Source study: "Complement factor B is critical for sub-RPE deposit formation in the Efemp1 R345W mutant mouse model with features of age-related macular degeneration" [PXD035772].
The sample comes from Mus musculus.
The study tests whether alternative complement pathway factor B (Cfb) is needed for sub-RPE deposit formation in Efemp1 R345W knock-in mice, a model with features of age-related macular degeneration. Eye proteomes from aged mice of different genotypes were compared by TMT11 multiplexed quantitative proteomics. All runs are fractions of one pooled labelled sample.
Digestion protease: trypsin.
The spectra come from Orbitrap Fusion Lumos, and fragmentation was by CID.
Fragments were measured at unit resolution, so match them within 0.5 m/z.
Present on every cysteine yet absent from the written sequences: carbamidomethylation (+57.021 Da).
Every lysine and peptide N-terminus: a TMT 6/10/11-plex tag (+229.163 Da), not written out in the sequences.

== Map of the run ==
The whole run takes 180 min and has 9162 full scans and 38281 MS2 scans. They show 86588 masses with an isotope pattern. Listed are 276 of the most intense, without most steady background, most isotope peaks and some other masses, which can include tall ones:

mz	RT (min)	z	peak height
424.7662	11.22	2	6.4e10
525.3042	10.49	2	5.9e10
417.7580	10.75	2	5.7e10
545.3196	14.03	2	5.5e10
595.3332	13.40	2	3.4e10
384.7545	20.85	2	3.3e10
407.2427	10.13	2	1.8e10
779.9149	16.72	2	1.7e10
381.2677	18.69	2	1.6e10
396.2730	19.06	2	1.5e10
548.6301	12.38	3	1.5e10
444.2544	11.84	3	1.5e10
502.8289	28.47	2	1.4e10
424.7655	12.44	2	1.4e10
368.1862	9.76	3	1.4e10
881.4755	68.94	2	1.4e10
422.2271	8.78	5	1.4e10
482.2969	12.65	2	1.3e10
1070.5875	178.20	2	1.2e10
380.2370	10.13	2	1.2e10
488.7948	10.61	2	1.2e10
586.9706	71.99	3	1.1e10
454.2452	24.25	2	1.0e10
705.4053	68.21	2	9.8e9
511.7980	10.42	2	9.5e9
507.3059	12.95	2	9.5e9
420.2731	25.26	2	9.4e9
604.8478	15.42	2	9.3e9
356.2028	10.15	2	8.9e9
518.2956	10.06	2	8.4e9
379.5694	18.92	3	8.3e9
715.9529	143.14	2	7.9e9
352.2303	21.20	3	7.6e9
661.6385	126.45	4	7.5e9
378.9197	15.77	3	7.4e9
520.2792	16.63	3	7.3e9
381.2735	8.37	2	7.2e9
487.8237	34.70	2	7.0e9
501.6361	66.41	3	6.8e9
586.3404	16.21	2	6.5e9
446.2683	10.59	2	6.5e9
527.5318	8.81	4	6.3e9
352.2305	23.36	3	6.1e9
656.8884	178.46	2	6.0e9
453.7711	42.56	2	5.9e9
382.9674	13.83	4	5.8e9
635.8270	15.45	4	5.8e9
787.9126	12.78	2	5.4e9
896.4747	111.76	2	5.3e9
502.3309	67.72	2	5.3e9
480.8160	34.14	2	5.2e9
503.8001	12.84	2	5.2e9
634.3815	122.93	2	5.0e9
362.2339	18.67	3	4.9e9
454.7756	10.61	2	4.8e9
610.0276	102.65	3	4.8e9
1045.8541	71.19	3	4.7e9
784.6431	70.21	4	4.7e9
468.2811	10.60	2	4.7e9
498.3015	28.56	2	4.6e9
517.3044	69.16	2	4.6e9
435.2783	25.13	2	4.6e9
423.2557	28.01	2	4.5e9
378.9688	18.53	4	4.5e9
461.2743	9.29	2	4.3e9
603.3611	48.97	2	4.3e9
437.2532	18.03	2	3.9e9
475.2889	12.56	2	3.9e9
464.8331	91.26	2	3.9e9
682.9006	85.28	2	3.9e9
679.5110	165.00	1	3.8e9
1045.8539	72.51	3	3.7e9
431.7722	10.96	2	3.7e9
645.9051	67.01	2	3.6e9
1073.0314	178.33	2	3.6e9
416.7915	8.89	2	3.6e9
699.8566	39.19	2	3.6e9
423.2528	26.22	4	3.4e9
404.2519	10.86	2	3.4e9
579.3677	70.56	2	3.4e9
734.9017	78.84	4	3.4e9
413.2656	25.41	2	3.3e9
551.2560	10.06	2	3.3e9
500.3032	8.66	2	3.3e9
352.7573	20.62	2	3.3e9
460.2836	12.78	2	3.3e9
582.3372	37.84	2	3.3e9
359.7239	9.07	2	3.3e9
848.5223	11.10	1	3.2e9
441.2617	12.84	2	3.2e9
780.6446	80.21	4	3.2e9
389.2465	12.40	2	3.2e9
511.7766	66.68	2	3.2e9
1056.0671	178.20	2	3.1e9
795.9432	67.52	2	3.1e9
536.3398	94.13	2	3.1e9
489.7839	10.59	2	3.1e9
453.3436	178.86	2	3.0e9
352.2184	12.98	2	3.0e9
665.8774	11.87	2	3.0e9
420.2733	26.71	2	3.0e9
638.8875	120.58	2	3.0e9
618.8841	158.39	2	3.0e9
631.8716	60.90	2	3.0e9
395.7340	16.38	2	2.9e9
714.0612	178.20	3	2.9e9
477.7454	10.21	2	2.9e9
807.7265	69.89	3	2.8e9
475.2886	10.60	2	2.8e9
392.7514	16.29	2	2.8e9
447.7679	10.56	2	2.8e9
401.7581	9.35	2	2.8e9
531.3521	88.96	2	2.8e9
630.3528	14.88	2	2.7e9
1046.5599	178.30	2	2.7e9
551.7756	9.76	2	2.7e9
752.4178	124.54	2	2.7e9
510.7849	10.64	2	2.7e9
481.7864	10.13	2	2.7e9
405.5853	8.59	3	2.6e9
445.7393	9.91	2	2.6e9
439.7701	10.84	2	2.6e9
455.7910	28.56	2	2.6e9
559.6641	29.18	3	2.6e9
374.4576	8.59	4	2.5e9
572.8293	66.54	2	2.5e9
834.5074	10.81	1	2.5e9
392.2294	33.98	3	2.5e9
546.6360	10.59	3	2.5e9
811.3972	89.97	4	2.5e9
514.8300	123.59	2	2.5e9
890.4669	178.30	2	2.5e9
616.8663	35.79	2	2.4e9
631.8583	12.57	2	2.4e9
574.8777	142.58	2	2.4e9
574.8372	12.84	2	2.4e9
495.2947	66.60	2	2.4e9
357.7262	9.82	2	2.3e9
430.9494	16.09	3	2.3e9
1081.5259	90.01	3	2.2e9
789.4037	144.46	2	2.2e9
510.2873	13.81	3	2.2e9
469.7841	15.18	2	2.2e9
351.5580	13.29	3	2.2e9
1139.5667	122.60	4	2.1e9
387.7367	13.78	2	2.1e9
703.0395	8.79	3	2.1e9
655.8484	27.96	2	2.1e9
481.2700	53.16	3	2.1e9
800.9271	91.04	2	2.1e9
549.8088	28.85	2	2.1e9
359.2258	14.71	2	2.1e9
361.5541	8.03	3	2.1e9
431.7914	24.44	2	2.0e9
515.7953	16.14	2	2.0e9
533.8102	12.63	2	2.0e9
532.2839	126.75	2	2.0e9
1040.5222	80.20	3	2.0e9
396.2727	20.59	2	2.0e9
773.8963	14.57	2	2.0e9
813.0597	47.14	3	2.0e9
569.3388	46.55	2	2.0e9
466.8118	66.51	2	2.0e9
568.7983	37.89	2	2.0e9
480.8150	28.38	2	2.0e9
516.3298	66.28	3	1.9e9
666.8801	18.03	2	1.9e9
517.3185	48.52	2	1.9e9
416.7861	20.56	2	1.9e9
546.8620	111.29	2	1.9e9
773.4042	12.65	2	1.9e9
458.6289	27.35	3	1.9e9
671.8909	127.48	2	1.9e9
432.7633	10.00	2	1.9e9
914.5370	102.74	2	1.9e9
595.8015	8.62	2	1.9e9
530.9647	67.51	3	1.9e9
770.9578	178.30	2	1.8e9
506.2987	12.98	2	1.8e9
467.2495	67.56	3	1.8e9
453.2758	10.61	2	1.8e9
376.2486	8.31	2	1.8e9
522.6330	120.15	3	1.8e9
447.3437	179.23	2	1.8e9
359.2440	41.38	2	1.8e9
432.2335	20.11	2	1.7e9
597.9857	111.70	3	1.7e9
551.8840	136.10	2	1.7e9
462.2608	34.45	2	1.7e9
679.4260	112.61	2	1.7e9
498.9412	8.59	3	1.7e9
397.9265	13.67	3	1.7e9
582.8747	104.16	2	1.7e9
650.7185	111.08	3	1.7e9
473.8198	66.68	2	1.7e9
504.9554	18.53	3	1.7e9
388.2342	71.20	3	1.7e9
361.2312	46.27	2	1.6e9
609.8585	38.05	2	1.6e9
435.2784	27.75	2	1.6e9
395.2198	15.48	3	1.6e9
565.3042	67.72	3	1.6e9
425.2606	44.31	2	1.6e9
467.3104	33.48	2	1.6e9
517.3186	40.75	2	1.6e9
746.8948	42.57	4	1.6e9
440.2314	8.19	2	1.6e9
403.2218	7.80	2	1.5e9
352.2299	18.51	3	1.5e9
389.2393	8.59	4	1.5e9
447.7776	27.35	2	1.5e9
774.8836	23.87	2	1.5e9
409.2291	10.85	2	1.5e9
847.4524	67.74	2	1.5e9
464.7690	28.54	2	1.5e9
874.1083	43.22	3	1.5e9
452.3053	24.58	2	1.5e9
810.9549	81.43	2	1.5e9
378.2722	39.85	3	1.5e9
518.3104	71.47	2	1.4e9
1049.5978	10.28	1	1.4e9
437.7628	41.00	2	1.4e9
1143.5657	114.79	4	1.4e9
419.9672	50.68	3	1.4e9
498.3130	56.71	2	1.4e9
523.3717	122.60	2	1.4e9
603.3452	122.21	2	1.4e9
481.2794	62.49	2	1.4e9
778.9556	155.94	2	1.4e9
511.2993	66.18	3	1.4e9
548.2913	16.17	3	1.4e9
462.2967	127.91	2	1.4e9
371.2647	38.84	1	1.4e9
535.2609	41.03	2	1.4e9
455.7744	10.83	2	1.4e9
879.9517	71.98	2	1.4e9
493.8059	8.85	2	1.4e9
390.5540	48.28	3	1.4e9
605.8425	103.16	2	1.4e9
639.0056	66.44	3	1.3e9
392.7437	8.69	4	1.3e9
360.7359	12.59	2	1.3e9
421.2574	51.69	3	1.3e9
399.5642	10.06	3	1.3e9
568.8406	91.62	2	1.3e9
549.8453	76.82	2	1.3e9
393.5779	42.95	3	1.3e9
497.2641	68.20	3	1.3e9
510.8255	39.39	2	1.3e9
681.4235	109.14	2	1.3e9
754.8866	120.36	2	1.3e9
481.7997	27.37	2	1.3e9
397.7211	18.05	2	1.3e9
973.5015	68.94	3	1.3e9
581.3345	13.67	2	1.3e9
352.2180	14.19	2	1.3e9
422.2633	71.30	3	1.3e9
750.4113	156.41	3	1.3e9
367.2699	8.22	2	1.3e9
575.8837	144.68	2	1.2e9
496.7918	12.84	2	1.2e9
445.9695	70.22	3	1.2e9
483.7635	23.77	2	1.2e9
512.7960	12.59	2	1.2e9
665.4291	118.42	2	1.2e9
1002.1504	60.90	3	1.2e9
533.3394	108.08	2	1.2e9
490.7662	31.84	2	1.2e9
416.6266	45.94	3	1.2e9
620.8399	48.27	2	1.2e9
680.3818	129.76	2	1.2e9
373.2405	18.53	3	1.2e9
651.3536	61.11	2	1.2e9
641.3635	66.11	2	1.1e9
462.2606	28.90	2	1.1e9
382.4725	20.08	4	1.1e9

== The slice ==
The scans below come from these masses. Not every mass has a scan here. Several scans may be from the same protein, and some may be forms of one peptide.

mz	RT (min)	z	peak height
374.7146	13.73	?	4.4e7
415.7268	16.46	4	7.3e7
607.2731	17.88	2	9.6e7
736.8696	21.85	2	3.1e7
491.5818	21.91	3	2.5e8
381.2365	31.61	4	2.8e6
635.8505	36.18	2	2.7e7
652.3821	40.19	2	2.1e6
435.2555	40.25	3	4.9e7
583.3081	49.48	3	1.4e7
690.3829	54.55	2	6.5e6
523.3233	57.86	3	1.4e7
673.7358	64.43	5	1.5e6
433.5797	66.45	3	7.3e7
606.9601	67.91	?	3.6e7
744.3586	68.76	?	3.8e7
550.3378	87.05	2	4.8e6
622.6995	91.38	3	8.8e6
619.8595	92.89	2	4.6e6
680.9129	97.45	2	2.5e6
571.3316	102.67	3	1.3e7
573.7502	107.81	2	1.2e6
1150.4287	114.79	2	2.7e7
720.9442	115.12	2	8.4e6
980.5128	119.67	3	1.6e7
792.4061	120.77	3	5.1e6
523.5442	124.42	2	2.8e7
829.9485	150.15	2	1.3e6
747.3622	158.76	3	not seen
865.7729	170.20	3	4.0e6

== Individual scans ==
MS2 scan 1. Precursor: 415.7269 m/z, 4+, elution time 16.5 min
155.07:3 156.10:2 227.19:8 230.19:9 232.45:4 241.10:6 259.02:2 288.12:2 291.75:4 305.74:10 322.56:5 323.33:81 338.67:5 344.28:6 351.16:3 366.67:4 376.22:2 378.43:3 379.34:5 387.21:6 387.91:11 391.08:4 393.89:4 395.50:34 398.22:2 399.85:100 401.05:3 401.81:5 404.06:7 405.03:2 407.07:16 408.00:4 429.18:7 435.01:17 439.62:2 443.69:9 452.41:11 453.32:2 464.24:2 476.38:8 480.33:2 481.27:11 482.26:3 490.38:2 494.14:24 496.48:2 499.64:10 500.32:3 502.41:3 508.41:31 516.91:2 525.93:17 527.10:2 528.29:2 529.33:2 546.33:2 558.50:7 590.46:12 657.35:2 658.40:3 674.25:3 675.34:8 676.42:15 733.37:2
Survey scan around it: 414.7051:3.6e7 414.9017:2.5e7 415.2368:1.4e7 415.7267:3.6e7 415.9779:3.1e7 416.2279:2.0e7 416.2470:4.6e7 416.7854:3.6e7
Fragment assignments:
305.74: b3++
323.33: y3++
344.28: b1
376.22: y1
387.91: y4++
443.69: b5++
452.41: y5++
481.27: b2
482.26: b2 13C
508.41: b6++
525.93: y6++
590.46: y7++
What it could be:
1) NHEM(ox)EEIRK (confidence 0.99)
From: Structural maintenance of chromosomes protein 1A (Smc1a, Q9CU62)

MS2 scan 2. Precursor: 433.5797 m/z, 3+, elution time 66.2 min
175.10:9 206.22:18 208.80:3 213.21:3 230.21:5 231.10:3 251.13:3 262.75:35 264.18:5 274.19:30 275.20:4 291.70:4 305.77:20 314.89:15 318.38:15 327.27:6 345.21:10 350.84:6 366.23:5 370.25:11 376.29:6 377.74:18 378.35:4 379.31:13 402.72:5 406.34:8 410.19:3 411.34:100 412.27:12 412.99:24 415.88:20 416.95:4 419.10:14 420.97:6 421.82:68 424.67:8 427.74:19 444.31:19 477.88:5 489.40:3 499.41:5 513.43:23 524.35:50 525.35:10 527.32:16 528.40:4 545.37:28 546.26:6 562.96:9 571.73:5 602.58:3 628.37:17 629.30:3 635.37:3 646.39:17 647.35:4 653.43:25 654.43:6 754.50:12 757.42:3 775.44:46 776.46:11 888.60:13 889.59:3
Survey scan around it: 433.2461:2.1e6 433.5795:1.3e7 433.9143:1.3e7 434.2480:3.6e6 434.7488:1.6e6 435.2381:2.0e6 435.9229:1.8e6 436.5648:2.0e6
Fragment assignments:
175.10: y1
206.22: y3++
262.75: y4++
274.19: y2
314.89: b4-H2O++
318.38: y5-H2O++
327.27: y5++
345.21: b1
377.74: y6++
379.31: b5-H2O++
411.34: y3
412.27: y3 13C
427.74: precursor-H2O+++
444.31: b2
477.88: y8++
513.43: b7++
524.35: y4
525.35: y4 13C
527.32: b3-H2O
528.40: b3-H2O 13C
545.37: b3
546.26: b3 13C
562.96: b8++
628.37: b4-H2O
629.30: b4-H2O 13C
635.37: y5-H2O
646.39: b4
647.35: b4 13C
653.43: y5
654.43: y5 13C
754.50: y6
757.42: b5-H2O
775.44: b5
776.46: b5 13C
888.60: b6
889.59: b6 13C
What it could be:
1) DVTTELHVR (confidence 0.99)
From: AHNAK nucleoprotein 2 (Ahnak2, A0A7N9VR94)

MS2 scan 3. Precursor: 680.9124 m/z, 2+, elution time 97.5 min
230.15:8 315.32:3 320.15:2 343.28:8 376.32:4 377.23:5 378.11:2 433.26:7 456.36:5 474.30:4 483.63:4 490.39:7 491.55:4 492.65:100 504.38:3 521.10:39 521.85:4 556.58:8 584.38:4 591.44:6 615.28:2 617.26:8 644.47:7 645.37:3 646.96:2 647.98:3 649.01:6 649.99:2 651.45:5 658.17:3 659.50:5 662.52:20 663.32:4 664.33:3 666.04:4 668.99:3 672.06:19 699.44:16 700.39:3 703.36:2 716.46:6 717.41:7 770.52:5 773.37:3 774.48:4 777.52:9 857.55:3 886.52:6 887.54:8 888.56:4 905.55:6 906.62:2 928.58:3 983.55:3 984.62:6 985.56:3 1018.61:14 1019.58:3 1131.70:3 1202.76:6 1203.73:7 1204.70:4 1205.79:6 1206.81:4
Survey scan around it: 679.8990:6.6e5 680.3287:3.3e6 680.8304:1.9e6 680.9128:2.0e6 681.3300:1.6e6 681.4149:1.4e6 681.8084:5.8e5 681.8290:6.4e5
Fragment assignments:
315.32: a1
343.28: b1
376.32: y1
433.26: y2
456.36: b2
504.38: y3
584.38: b3
591.44: y4
644.47: y5-H2O
662.52: y5
672.06: precursor-H2O++
699.44: b4
700.39: b4 13C
770.52: b5
777.52: y6
857.55: b6
887.54: y7-H2O
905.55: y7
906.62: y7 13C
928.58: b7
1018.61: y8
1019.58: y8 13C
What it could be:
1) ILQDASAGK (confidence 0.99)
From: Platelet-activating factor acetylhydrolase 2, cytoplasmic (Pafah2, Q8VDG7)

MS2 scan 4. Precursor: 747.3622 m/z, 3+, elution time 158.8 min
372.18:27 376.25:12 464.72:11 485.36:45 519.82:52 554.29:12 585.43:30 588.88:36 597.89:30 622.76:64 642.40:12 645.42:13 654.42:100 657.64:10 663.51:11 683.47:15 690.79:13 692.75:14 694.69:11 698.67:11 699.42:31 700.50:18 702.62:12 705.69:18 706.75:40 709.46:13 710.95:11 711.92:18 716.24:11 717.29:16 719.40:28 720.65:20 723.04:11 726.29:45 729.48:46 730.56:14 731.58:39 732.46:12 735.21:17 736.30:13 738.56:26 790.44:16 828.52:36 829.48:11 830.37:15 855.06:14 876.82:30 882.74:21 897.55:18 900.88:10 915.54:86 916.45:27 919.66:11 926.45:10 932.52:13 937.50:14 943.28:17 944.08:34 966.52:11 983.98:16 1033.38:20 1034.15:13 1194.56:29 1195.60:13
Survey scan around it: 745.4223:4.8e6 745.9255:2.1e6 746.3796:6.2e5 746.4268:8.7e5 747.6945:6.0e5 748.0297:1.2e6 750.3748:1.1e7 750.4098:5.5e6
Fragment assignments:
585.43: y5
654.42: b10-H2O++
663.51: b10++
699.42: y6
700.50: y6 13C
706.75: b11++
726.29: y13++
790.44: b5
828.52: y7
829.48: y7 13C
876.82: b14++
897.55: y8-H2O
915.54: y8
916.45: y8 13C
926.45: b15++
937.50: b6
983.98: b16++
What it could be:
1) ADMDQFTSSISENPVDVR (confidence 0.90)
From: Amyloid beta precursor like protein 2 (Aplp2, Q06335)

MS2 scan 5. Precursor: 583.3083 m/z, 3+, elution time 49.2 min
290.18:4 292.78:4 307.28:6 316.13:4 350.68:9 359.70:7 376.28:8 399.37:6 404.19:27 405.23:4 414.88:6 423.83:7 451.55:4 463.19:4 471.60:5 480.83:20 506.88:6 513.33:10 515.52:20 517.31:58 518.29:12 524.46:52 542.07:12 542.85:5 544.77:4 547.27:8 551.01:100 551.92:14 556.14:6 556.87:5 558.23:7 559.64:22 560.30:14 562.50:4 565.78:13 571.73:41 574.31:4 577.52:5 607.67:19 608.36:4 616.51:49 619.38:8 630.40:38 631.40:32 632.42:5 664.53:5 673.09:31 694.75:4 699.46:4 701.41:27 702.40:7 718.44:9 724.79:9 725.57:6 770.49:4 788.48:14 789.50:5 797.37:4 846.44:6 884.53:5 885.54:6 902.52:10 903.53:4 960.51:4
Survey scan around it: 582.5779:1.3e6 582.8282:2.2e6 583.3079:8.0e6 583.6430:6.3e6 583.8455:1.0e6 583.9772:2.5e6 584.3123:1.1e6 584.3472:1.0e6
Fragment assignments:
290.18: y2
404.19: y3
405.23: y3 13C
423.83: b7++
480.83: b8++
515.52: b9-H2O++ or y9++
517.31: y4
518.29: y4 13C
524.46: b9++
551.01: b10-H2O++
559.64: y10++ or b10++
616.51: b11++
630.40: y5
673.09: b12++
701.41: y6
702.40: y6 13C
718.44: b6
724.79: y14++
770.49: y7-H2O
788.48: y7
789.50: y7 13C
846.44: b7
884.53: y8-H2O
902.52: y8
903.53: y8 13C
960.51: b8
What it could be:
1) AASTASQNSAIINDR (confidence 0.99)
From: Cyclic nucleotide-gated channel beta-1 (Cngb1, E1AZ71)

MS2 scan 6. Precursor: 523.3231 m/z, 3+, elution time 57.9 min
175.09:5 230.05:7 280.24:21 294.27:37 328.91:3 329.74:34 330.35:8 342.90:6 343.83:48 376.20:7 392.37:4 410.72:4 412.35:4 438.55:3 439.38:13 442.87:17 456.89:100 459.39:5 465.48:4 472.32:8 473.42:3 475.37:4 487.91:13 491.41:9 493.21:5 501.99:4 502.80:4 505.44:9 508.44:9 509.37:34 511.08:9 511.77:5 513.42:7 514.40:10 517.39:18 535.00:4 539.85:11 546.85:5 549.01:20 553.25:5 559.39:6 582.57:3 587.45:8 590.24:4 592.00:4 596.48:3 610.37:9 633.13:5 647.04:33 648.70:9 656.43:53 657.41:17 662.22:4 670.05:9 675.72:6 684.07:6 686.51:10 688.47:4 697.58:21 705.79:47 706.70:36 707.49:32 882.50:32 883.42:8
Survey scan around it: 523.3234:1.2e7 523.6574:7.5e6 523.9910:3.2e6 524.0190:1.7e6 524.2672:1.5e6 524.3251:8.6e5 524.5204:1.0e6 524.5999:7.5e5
Fragment assignments:
175.09: y1
280.24: y5++
294.27: b1++
328.91: y6++
343.83: b2++
456.89: b4++
472.32: y4
473.42: y4 13C
491.41: y9++
505.44: b5++
517.39: precursor-H2O+++
539.85: b6-H2O++
549.01: b6++
587.45: b1
647.04: b8++
656.43: y6
657.41: y6 13C
686.51: b2
697.58: b9++
882.50: y8
883.42: y8 13C
What it could be:
1) KVPEPSPVTR (confidence 0.99)
From: Kinesin-like protein KIF21A (Kif21a, Q9QXL2)

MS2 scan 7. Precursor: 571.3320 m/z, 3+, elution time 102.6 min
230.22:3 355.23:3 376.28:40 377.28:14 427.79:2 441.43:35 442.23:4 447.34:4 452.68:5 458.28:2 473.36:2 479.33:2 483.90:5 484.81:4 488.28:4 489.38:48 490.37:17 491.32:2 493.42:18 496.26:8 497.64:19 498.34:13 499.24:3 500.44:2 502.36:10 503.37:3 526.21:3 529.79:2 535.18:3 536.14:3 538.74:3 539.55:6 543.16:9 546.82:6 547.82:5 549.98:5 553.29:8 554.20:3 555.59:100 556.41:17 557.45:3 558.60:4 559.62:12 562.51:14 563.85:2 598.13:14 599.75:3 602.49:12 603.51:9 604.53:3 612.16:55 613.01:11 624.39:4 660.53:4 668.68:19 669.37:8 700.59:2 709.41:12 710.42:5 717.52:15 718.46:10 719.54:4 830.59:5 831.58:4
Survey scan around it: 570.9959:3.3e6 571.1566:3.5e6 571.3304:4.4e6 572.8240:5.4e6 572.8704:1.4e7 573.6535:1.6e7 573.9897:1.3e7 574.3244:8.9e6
Fragment assignments:
489.38: b6-H2O++
498.34: b6++
555.59: b7++
562.51: y9++
612.16: y10++
668.68: y11++
717.52: y6
830.59: y7
What it could be:
1) M(ox)IVHRLNVELSR (confidence 0.98)
From: Centrosomal protein of 89 kDa (Cep89, Q9CZX2)

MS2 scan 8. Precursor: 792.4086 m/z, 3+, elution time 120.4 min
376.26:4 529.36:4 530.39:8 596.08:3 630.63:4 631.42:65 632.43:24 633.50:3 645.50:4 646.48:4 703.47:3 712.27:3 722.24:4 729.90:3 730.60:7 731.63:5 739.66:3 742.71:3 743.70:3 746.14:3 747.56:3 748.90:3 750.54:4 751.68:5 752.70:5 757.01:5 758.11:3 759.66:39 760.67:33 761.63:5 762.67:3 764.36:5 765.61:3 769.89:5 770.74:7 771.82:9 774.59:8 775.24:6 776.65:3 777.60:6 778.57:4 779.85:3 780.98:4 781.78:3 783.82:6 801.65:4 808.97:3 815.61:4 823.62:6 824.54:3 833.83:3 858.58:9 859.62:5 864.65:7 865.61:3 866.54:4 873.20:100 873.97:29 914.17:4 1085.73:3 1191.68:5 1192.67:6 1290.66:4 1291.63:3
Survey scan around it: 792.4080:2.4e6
Fragment assignments:
376.26: y1
631.42: y4
632.43: y4 13C
730.60: y5
759.66: b11++
858.58: y6
859.62: y6 13C
873.20: b13++
1085.73: y8
1191.68: b8
1290.66: b9
1291.63: b9 13C
What it could be:
1) DTPEENM(ox)EVNIQVPSAK (confidence 0.90)
From: AHNAK nucleoprotein 2 (Ahnak2, A0A7N9VR94)

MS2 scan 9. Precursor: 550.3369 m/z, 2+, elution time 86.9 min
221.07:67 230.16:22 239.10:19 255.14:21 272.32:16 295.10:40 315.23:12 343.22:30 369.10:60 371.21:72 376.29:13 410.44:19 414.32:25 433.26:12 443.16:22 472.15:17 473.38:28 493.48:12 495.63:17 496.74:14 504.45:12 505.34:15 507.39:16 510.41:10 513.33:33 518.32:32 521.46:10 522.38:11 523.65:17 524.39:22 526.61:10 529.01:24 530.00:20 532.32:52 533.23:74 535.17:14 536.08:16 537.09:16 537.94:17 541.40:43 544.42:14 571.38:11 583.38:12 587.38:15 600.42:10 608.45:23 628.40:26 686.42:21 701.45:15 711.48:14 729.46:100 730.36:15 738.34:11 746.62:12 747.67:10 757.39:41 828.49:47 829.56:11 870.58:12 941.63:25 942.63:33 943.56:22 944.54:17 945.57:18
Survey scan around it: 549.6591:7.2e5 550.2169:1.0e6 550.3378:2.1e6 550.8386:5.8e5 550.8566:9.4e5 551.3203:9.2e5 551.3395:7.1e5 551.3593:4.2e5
Fragment assignments:
255.14: y2-NH3
315.23: a1
343.22: b1
371.21: y3
414.32: b2
513.33: b3
541.40: precursor-H2O++
587.38: y5
600.42: b4
686.42: y6
711.48: b5-H2O
729.46: b5
730.36: b5 13C
757.39: y7
828.49: b6
829.56: b6 13C
What it could be:
1) LAVSQ(deam)VPR (confidence 0.99)
From: Transketolase (Tkt, P40142)

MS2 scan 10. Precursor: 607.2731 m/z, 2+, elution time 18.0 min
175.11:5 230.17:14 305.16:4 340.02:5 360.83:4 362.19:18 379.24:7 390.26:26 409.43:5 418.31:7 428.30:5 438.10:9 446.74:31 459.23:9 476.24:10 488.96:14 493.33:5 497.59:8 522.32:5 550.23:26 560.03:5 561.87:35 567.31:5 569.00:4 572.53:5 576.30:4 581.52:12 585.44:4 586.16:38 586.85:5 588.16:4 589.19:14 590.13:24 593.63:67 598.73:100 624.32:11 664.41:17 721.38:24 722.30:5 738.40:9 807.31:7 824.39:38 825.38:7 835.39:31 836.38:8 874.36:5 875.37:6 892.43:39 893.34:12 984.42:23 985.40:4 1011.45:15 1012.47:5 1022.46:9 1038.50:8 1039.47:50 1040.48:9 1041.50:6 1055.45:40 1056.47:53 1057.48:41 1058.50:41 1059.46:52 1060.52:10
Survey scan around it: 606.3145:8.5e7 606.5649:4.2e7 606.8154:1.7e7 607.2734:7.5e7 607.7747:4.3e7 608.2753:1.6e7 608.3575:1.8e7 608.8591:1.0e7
Fragment assignments:
175.11: y1
305.16: y2-NH3
362.19: a1 or y3-NH3
379.24: y3
390.26: b1
476.24: y4-NH3
493.33: y4
522.32: a2
550.23: b2
589.19: b3-H2O
598.73: precursor-H2O++
664.41: y6
721.38: b4
722.30: b4 13C
824.39: y7
825.38: y7 13C
835.39: b5
836.38: b5 13C
874.36: b6-H2O
875.37: b6-NH3
892.43: b6
893.34: b6 13C
1011.45: a7
1022.46: b7-NH3
1039.47: b7
1040.48: b7 13C
What it could be:
1) CCGNNGFR (confidence 0.99)
From: Peripherin-2 (Prph2, P15499)

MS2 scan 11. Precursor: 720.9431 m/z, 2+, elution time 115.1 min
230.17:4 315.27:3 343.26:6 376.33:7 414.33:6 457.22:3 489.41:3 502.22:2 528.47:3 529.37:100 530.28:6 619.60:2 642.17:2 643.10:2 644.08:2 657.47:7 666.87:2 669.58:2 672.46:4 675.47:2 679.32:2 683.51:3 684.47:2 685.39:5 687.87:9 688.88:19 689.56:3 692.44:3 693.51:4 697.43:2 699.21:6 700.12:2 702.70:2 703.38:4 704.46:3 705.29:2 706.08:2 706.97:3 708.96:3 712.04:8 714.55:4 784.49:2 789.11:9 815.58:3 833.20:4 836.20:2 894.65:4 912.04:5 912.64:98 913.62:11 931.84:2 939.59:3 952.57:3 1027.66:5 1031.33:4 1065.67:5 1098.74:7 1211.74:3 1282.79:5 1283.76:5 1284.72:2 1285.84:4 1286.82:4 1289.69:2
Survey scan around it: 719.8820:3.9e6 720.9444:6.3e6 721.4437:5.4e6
Fragment assignments:
315.27: a1
343.26: b1
376.33: y1
414.33: b2
489.41: y2
529.37: b3
530.28: b3 13C
657.47: y4
697.43: y5-NH3
712.04: precursor-H2O++
714.55: y5
784.49: b6
815.58: y6
894.65: y7-H2O
912.64: y7
913.62: y7 13C
952.57: b8
1027.66: y8
1065.67: b9
1098.74: y9
What it could be:
1) LADPTGPALK (confidence 0.99)
From: Septin-9 (Septin9, Q80UG5)

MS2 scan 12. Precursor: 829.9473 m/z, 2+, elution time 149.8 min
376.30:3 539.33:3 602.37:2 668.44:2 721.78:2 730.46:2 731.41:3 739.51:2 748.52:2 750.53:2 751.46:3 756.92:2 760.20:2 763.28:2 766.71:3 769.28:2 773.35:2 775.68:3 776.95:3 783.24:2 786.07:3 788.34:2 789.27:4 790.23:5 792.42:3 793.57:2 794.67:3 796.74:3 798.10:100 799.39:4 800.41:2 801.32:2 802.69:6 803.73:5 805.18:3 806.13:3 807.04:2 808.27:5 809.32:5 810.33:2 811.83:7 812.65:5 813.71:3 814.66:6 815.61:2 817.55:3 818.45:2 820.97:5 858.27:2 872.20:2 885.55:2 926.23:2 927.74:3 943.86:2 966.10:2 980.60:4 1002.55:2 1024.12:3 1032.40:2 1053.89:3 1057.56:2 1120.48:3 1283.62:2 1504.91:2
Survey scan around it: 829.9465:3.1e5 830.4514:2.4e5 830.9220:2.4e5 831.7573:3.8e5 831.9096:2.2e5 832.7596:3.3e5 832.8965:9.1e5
Fragment assignments:
376.30: y1
539.33: y2
602.37: b3
668.44: y3
731.41: b4
820.97: precursor-H2O++
1120.48: b7
1283.62: b8
What it could be:
1) LQMELM(ox)EYK (confidence 0.99)
From: Kinesin-like protein KIF21A (Kif21a, Q9QXL2) (or a close relative)

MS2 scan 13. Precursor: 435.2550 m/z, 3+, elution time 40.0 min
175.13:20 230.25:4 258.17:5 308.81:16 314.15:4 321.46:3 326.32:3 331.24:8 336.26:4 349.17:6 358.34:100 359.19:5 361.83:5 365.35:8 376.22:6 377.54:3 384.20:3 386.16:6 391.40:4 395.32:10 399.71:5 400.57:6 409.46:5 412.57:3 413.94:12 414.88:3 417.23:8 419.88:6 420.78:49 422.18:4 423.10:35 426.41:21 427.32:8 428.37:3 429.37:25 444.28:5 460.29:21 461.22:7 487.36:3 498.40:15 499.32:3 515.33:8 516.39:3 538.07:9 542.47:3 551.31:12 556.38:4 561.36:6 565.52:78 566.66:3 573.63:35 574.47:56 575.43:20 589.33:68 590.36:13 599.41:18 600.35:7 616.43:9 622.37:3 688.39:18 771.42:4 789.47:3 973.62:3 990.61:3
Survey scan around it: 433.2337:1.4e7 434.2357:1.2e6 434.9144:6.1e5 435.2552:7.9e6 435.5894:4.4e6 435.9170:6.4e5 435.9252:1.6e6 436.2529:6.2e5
Fragment assignments:
175.13: y1
258.17: y4++
308.81: y5++
331.24: y2 or b1
358.34: y6++
395.32: b5++
413.94: y7-H2O++
423.10: y7++
426.41: y3-H2O
429.37: precursor-H2O+++
444.28: y3
460.29: b2
461.22: b2 13C
498.40: y4-NH3
499.32: y4-NH3 13C
515.33: y4
516.39: y4 13C
561.36: a3
565.52: b8++
589.33: b3
590.36: b3 13C
599.41: y5-NH3
600.35: y5-NH3 13C
616.43: y5
688.39: b4
771.42: b5-H2O
789.47: b5
What it could be:
1) TEEVTALRR (confidence 0.99)
From: Kinesin-like protein KIF21A (Kif21a, Q9QXL2)

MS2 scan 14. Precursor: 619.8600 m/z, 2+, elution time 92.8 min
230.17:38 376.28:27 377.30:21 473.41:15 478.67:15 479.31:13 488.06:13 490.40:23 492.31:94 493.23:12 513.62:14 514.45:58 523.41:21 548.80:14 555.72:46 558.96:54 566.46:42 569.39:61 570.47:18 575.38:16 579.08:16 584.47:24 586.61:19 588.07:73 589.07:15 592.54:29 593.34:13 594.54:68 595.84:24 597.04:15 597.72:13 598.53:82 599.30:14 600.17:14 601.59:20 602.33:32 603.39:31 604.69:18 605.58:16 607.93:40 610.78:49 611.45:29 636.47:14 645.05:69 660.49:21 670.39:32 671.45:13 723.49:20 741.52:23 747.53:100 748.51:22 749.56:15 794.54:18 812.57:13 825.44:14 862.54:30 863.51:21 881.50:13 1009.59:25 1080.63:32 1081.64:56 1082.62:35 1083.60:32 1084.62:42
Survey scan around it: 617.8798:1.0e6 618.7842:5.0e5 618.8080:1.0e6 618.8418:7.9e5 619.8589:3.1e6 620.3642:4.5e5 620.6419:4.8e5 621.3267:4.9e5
Fragment assignments:
376.28: y1
473.41: y2-NH3
490.40: y2
492.31: b2
493.23: b2 13C
610.78: precursor-H2O++
636.47: b4
660.49: y4
747.53: y5
748.51: y5 13C
862.54: y6
What it could be:
1) FDSGLNK (confidence 0.98)
From: Sodium/potassium-transporting ATPase subunit beta-3 (Atp1b3, P97370)

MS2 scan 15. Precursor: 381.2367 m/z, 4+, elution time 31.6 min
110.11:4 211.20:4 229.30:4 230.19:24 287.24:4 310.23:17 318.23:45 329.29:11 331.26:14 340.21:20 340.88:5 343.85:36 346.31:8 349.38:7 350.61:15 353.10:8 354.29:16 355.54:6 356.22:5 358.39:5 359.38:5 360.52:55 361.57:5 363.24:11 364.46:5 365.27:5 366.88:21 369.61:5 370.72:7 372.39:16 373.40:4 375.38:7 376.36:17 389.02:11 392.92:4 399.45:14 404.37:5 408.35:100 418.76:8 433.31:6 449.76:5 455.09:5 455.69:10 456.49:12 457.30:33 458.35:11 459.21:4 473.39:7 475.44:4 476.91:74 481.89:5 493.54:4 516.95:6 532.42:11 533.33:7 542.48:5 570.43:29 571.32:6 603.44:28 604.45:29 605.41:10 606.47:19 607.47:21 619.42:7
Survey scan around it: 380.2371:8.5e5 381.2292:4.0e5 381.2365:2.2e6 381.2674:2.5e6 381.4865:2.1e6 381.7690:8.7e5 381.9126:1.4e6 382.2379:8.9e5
Fragment assignments:
110.11: imm. H
318.23: y6+++
329.29: b1
343.85: y4++
354.29: b4++
376.36: y1
408.35: y5++
457.30: b2
458.35: b2 13C
473.39: y2
476.91: y6++
542.48: a3
570.43: b3
571.32: b3 13C
What it could be:
1) VQLHEGRPK (confidence 0.99)
From: Chromodomain-helicase-DNA-binding protein 9 (Chd9, Q8BYH8)

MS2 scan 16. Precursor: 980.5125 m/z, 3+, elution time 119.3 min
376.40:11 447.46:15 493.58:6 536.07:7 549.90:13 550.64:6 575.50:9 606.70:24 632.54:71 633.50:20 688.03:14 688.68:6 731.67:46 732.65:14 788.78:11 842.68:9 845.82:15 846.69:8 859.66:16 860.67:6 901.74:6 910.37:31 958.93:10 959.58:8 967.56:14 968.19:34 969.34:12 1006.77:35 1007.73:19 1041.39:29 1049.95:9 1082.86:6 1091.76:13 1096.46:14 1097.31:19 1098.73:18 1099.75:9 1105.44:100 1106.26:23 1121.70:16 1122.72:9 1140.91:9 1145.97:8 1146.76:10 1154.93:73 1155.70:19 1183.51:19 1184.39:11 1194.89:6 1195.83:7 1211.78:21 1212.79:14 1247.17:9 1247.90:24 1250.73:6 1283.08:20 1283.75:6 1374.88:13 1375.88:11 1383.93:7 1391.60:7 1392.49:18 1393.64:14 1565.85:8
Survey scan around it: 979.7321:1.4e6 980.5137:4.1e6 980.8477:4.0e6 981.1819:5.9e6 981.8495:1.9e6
Fragment assignments:
376.40: y1
447.46: y2
493.58: b7++
549.90: b8++
575.50: y3
606.70: b9++
632.54: y4
633.50: y4 13C
688.03: b10++
731.67: y5 or b11++
788.78: b12++
842.68: y6-NH3
845.82: b13++
859.66: y6
860.67: y6 13C
910.37: b14++
967.56: b15++ or b7-H2O
1006.77: y7
1007.73: y7 13C
1041.39: b16++
1098.73: b8
1099.75: b8 13C
1105.44: b17++
1121.70: y8
1122.72: y8 13C
1154.93: b18++
1183.51: b19++ or y19++
1194.89: b9-NH3
1211.78: b9
1212.79: b9 13C
1247.17: b20++
1250.73: y9
1283.08: b21++
1374.88: b10
1375.88: b10 13C
1565.85: y12
What it could be:
1) TSRPENAIIYSNNEDFQVGQAK (confidence 0.99)
From: Transketolase (Tkt, P40142)

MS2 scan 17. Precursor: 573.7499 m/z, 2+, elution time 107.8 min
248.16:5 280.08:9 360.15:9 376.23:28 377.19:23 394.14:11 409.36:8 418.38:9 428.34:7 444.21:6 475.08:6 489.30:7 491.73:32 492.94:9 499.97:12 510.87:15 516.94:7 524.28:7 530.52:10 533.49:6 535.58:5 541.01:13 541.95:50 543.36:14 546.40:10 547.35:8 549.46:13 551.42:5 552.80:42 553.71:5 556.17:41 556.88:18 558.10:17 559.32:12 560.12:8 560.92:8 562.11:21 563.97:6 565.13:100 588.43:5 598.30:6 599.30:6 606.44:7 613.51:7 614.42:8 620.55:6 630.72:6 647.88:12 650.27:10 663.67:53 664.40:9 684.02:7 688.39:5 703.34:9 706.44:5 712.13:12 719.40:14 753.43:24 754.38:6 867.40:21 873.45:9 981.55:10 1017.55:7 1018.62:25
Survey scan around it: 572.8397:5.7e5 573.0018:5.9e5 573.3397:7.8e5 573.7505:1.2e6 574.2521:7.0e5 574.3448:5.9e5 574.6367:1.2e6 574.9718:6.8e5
Fragment assignments:
280.08: y2
376.23: y3-H2O
394.14: y3
418.38: b2
524.28: y4-NH3
541.01: y4
549.46: b3
565.13: precursor-H2O++
588.43: b4-H2O
598.30: y5
606.44: b4
753.43: b5
754.38: b5 13C
867.40: b6
981.55: b7
What it could be:
1) GMMGFNNM(ox) (confidence 0.98)
From: Signal recognition particle subunit SRP54 (Srp54, P14576)

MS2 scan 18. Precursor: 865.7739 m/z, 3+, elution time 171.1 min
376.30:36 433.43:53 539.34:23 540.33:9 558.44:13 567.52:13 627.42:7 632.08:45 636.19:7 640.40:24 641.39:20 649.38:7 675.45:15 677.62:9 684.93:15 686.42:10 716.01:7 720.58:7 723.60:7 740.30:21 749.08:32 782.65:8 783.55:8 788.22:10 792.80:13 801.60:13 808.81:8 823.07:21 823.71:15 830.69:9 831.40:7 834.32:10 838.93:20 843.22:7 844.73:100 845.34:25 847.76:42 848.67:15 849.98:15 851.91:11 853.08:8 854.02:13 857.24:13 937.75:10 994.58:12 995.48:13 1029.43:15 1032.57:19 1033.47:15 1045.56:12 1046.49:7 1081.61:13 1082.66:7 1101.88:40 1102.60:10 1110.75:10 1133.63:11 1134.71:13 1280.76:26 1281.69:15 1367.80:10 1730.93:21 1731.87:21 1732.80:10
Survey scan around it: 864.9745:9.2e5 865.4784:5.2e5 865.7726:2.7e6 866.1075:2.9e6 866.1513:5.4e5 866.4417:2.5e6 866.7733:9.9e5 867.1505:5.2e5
Fragment assignments:
376.30: y1
433.43: y5++
539.34: y2
540.33: y2 13C
567.52: b8++
627.42: b4
632.08: b9-H2O++
640.40: y3
649.38: y9-H2O++
675.45: b10-H2O++
749.08: b11-H2O++
782.65: y11++
801.60: b12++
994.58: y6
1029.43: b16++
1032.57: b7
1033.47: b7 13C
1081.61: y7
1082.66: y7 13C
1101.88: b17-H2O++
1110.75: b17++
1133.63: b8
1280.76: b9
1281.69: b9 13C
1367.80: b10
1730.93: b13
1731.87: b13 13C
What it could be:
1) PQTALEYTFSM(ox)SEPQTYK (confidence 0.99)
From: Sodium/potassium-transporting ATPase subunit beta-3 (Atp1b3, P97370)

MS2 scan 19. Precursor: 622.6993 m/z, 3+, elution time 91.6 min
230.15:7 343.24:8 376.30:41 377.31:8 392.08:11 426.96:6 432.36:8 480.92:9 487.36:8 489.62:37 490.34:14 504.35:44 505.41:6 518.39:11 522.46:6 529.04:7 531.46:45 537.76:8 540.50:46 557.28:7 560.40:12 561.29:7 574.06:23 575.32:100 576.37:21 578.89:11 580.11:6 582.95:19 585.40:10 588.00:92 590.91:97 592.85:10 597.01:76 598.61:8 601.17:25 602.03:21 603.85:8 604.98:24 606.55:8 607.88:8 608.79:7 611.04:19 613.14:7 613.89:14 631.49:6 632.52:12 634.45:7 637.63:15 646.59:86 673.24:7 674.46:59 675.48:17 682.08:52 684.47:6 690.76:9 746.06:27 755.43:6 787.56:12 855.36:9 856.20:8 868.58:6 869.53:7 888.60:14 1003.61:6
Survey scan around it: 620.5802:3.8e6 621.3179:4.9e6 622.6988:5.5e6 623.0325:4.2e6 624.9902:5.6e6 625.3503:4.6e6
Fragment assignments:
343.24: b1
376.30: y1
377.31: y1 13C
432.36: b6++
480.92: b7-H2O++
487.36: y2-NH3
489.62: b7++
504.35: y2
505.41: y2 13C
531.46: b8-H2O++
540.50: b8++
575.32: y3
576.37: y3 13C
588.00: b9-H2O++
597.01: b9++
607.88: y9-H2O++
634.45: b4
646.59: b10++
674.46: y4
675.48: y4 13C
682.08: b11++
746.06: b12++
787.56: y5
888.60: y6
1003.61: y7
What it could be:
1) LPGHTQDTLVAQK (confidence 0.99)
From: Choline O-acetyltransferase (Chat, Q03059)

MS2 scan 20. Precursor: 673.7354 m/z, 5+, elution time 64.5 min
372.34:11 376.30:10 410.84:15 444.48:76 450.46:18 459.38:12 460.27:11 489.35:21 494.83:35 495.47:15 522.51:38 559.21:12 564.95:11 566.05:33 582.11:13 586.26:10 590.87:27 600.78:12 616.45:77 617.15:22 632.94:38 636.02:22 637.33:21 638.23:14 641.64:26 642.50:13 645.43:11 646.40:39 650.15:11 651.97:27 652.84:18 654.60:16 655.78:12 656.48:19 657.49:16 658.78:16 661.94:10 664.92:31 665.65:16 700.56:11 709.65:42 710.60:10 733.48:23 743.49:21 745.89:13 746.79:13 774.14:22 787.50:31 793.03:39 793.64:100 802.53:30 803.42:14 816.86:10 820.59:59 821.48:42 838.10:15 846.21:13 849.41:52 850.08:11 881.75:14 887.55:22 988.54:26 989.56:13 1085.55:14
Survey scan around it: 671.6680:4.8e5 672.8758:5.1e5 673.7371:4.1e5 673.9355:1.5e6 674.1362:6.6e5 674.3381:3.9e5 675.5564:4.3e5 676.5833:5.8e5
Fragment assignments:
376.30: y1
444.48: y6++
489.35: a3
522.51: y7++
566.05: y8++
616.45: y9++
709.65: y11++
733.48: y4
774.14: y12++
820.59: b6
838.10: b16++
849.41: y24+++
881.75: y15++ or b17++
887.55: y6
988.54: b8
989.56: b8 13C
1085.55: b9
What it could be:
1) LSSSESPAPDTGSSAASGEADTSRPGTQQK (confidence 0.99)
From: Kinesin-like protein KIF21A (Kif21a, Q9QXL2)

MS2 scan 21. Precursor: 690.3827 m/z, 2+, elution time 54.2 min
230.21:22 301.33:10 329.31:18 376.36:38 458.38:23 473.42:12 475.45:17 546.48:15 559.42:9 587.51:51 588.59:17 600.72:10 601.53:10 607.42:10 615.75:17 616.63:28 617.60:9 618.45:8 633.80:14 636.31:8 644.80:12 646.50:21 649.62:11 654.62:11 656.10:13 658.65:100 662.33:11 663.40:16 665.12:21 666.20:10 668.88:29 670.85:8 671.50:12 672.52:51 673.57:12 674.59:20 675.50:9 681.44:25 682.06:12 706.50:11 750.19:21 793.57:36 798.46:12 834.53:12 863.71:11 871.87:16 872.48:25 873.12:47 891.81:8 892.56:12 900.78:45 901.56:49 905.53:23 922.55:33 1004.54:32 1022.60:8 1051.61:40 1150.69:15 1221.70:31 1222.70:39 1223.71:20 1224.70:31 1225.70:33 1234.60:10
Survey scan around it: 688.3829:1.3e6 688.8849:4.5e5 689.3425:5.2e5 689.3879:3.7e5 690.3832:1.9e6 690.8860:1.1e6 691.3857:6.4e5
Fragment assignments:
301.33: a1
329.31: b1
376.36: y1
458.38: b2
475.45: y2
546.48: y3
559.42: a3
587.51: b3
588.59: b3 13C
681.44: precursor-H2O++
706.50: y4
793.57: y5
834.53: b5
905.53: b6
922.55: y6
1004.54: b7
1051.61: y7
What it could be:
1) VEESCAVK (confidence 0.99)
From: Zinc finger CCHC domain-containing protein 8 (Zcchc8, Q9CYA6)

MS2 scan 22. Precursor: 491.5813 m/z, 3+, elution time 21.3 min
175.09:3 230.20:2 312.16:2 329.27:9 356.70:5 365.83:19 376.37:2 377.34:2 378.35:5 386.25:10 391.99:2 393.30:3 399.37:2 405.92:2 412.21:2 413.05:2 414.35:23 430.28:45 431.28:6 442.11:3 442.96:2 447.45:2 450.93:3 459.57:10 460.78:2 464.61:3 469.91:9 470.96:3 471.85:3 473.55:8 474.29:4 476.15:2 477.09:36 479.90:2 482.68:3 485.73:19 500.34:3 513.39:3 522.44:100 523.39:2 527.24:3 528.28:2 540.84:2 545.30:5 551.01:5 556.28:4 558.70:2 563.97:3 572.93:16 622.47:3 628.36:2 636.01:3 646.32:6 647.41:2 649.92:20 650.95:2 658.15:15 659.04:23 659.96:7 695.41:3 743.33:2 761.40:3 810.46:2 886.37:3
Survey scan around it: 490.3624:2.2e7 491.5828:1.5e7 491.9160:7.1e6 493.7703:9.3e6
Fragment assignments:
175.09: y1
312.16: y3-NH3
329.27: y3
356.70: b3++
393.30: b1
414.35: b4++
430.28: y4
431.28: y4 13C
459.57: y8++
485.73: precursor-H2O+++
522.44: b6++
527.24: y5-H2O
545.30: y5
556.28: b2
572.93: b7++
628.36: y6-H2O
646.32: y6
647.41: y6 13C
649.92: b9++
695.41: b3-NH3
761.40: y7
810.46: b4-NH3
What it could be:
1) YYRDTDTPGR (confidence 0.99)
From: Peripherin-2 (Prph2, P15499)

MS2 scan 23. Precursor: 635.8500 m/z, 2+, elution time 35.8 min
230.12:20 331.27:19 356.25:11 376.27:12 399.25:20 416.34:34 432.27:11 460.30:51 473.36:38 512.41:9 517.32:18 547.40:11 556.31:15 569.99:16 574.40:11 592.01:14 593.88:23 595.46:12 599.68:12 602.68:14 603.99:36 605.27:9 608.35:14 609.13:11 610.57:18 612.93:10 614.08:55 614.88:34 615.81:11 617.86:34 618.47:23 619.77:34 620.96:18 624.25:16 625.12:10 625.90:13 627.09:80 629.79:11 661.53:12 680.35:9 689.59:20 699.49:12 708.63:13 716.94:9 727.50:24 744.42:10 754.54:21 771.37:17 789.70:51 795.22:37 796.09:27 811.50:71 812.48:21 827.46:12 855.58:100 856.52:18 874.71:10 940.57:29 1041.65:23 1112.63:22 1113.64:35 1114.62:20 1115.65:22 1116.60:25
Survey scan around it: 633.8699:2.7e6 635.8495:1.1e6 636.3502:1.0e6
Fragment assignments:
331.27: b1
399.25: y4-NH3
416.34: y4
432.27: a2
460.30: b2
517.32: b3
627.09: precursor-H2O++
699.49: a5
727.50: b5
754.54: y7
811.50: y8
812.48: y8 13C
855.58: b6
856.52: b6 13C
940.57: y9
What it could be:
1) TEGPLQPSGR (confidence 0.99)
From: AHNAK nucleoprotein 2 (Ahnak2, A0A7N9VR94)

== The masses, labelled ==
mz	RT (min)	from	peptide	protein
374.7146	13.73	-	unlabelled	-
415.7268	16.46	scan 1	NHEM(ox)EEIRK	Smc1a
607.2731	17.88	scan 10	CCGNNGFR	Prph2
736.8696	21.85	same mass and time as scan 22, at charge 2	YYRDTDTPGR	Prph2
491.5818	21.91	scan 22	YYRDTDTPGR	Prph2
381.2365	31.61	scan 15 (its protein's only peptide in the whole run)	VQLHEGRPK	Chd9 (rests on one peptide)
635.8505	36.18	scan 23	TEGPLQPSGR	Ahnak2
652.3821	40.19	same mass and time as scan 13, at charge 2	TEEVTALRR	Kif21a
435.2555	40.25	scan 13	TEEVTALRR	Kif21a
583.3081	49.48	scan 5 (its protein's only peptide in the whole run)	AASTASQNSAIINDR	Cngb1 (rests on one peptide)
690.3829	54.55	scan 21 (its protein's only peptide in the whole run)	VEESCAVK	Zcchc8 (rests on one peptide)
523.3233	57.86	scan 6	KVPEPSPVTR	Kif21a
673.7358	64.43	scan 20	LSSSESPAPDTGSSAASGEADTSRPGTQQK	Kif21a
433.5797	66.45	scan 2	DVTTELHVR	Ahnak2
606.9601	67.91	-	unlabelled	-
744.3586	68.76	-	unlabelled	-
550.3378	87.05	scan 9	LAVSQ(deam)VPR	Tkt
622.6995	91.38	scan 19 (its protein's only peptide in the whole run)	LPGHTQDTLVAQK	Chat (rests on one peptide)
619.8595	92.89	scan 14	FDSGLNK	Atp1b3
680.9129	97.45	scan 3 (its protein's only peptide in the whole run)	ILQDASAGK	Pafah2 (rests on one peptide)
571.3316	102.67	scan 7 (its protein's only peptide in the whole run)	M(ox)IVHRLNVELSR	Cep89 (rests on one peptide)
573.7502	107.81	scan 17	GMMGFNNM(ox)	Srp54
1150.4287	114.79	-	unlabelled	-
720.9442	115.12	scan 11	LADPTGPALK	Septin9
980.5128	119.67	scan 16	TSRPENAIIYSNNEDFQVGQAK	Tkt
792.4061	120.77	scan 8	DTPEENM(ox)EVNIQVPSAK	Ahnak2
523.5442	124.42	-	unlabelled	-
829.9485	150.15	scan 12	LQMELM(ox)EYK	Kif21a (or a close relative)
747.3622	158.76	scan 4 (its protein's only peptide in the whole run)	ADMDQFTSSISENPVDVR	Aplp2 (rests on one peptide)
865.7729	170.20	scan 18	PQTALEYTFSM(ox)SEPQTYK	Atp1b3

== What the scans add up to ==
- Scans 2, 8 and 23: 3 peptides of AHNAK nucleoprotein 2 (Ahnak2, A0A7N9VR94). These scans cover residues 459-475, 2823-2831 and 2879-2888 of its 3501 residues.
- Scans 6, 12, 13 and 20: 4 peptides of Kinesin-like protein KIF21A (Kif21a, Q9QXL2). These scans cover residues 396-404, 829-837, 854-883 and 1236-1245 of its 1672 residues. 1 of the peptides could also come from a close relative.
- Scans 9 and 16: 2 peptides of Transketolase (Tkt, P40142). These scans cover residues 472-493 and 587-594 of its 623 residues.
- Scans 10 and 22: 2 peptides of Peripherin-2 (Prph2, P15499). These scans cover residues 140-149 and 165-172 of its 346 residues.
- Scans 14 and 18: 2 peptides of Sodium/potassium-transporting ATPase subunit beta-3 (Atp1b3, P97370). These scans cover residues 87-104 and 236-242 of its 278 residues.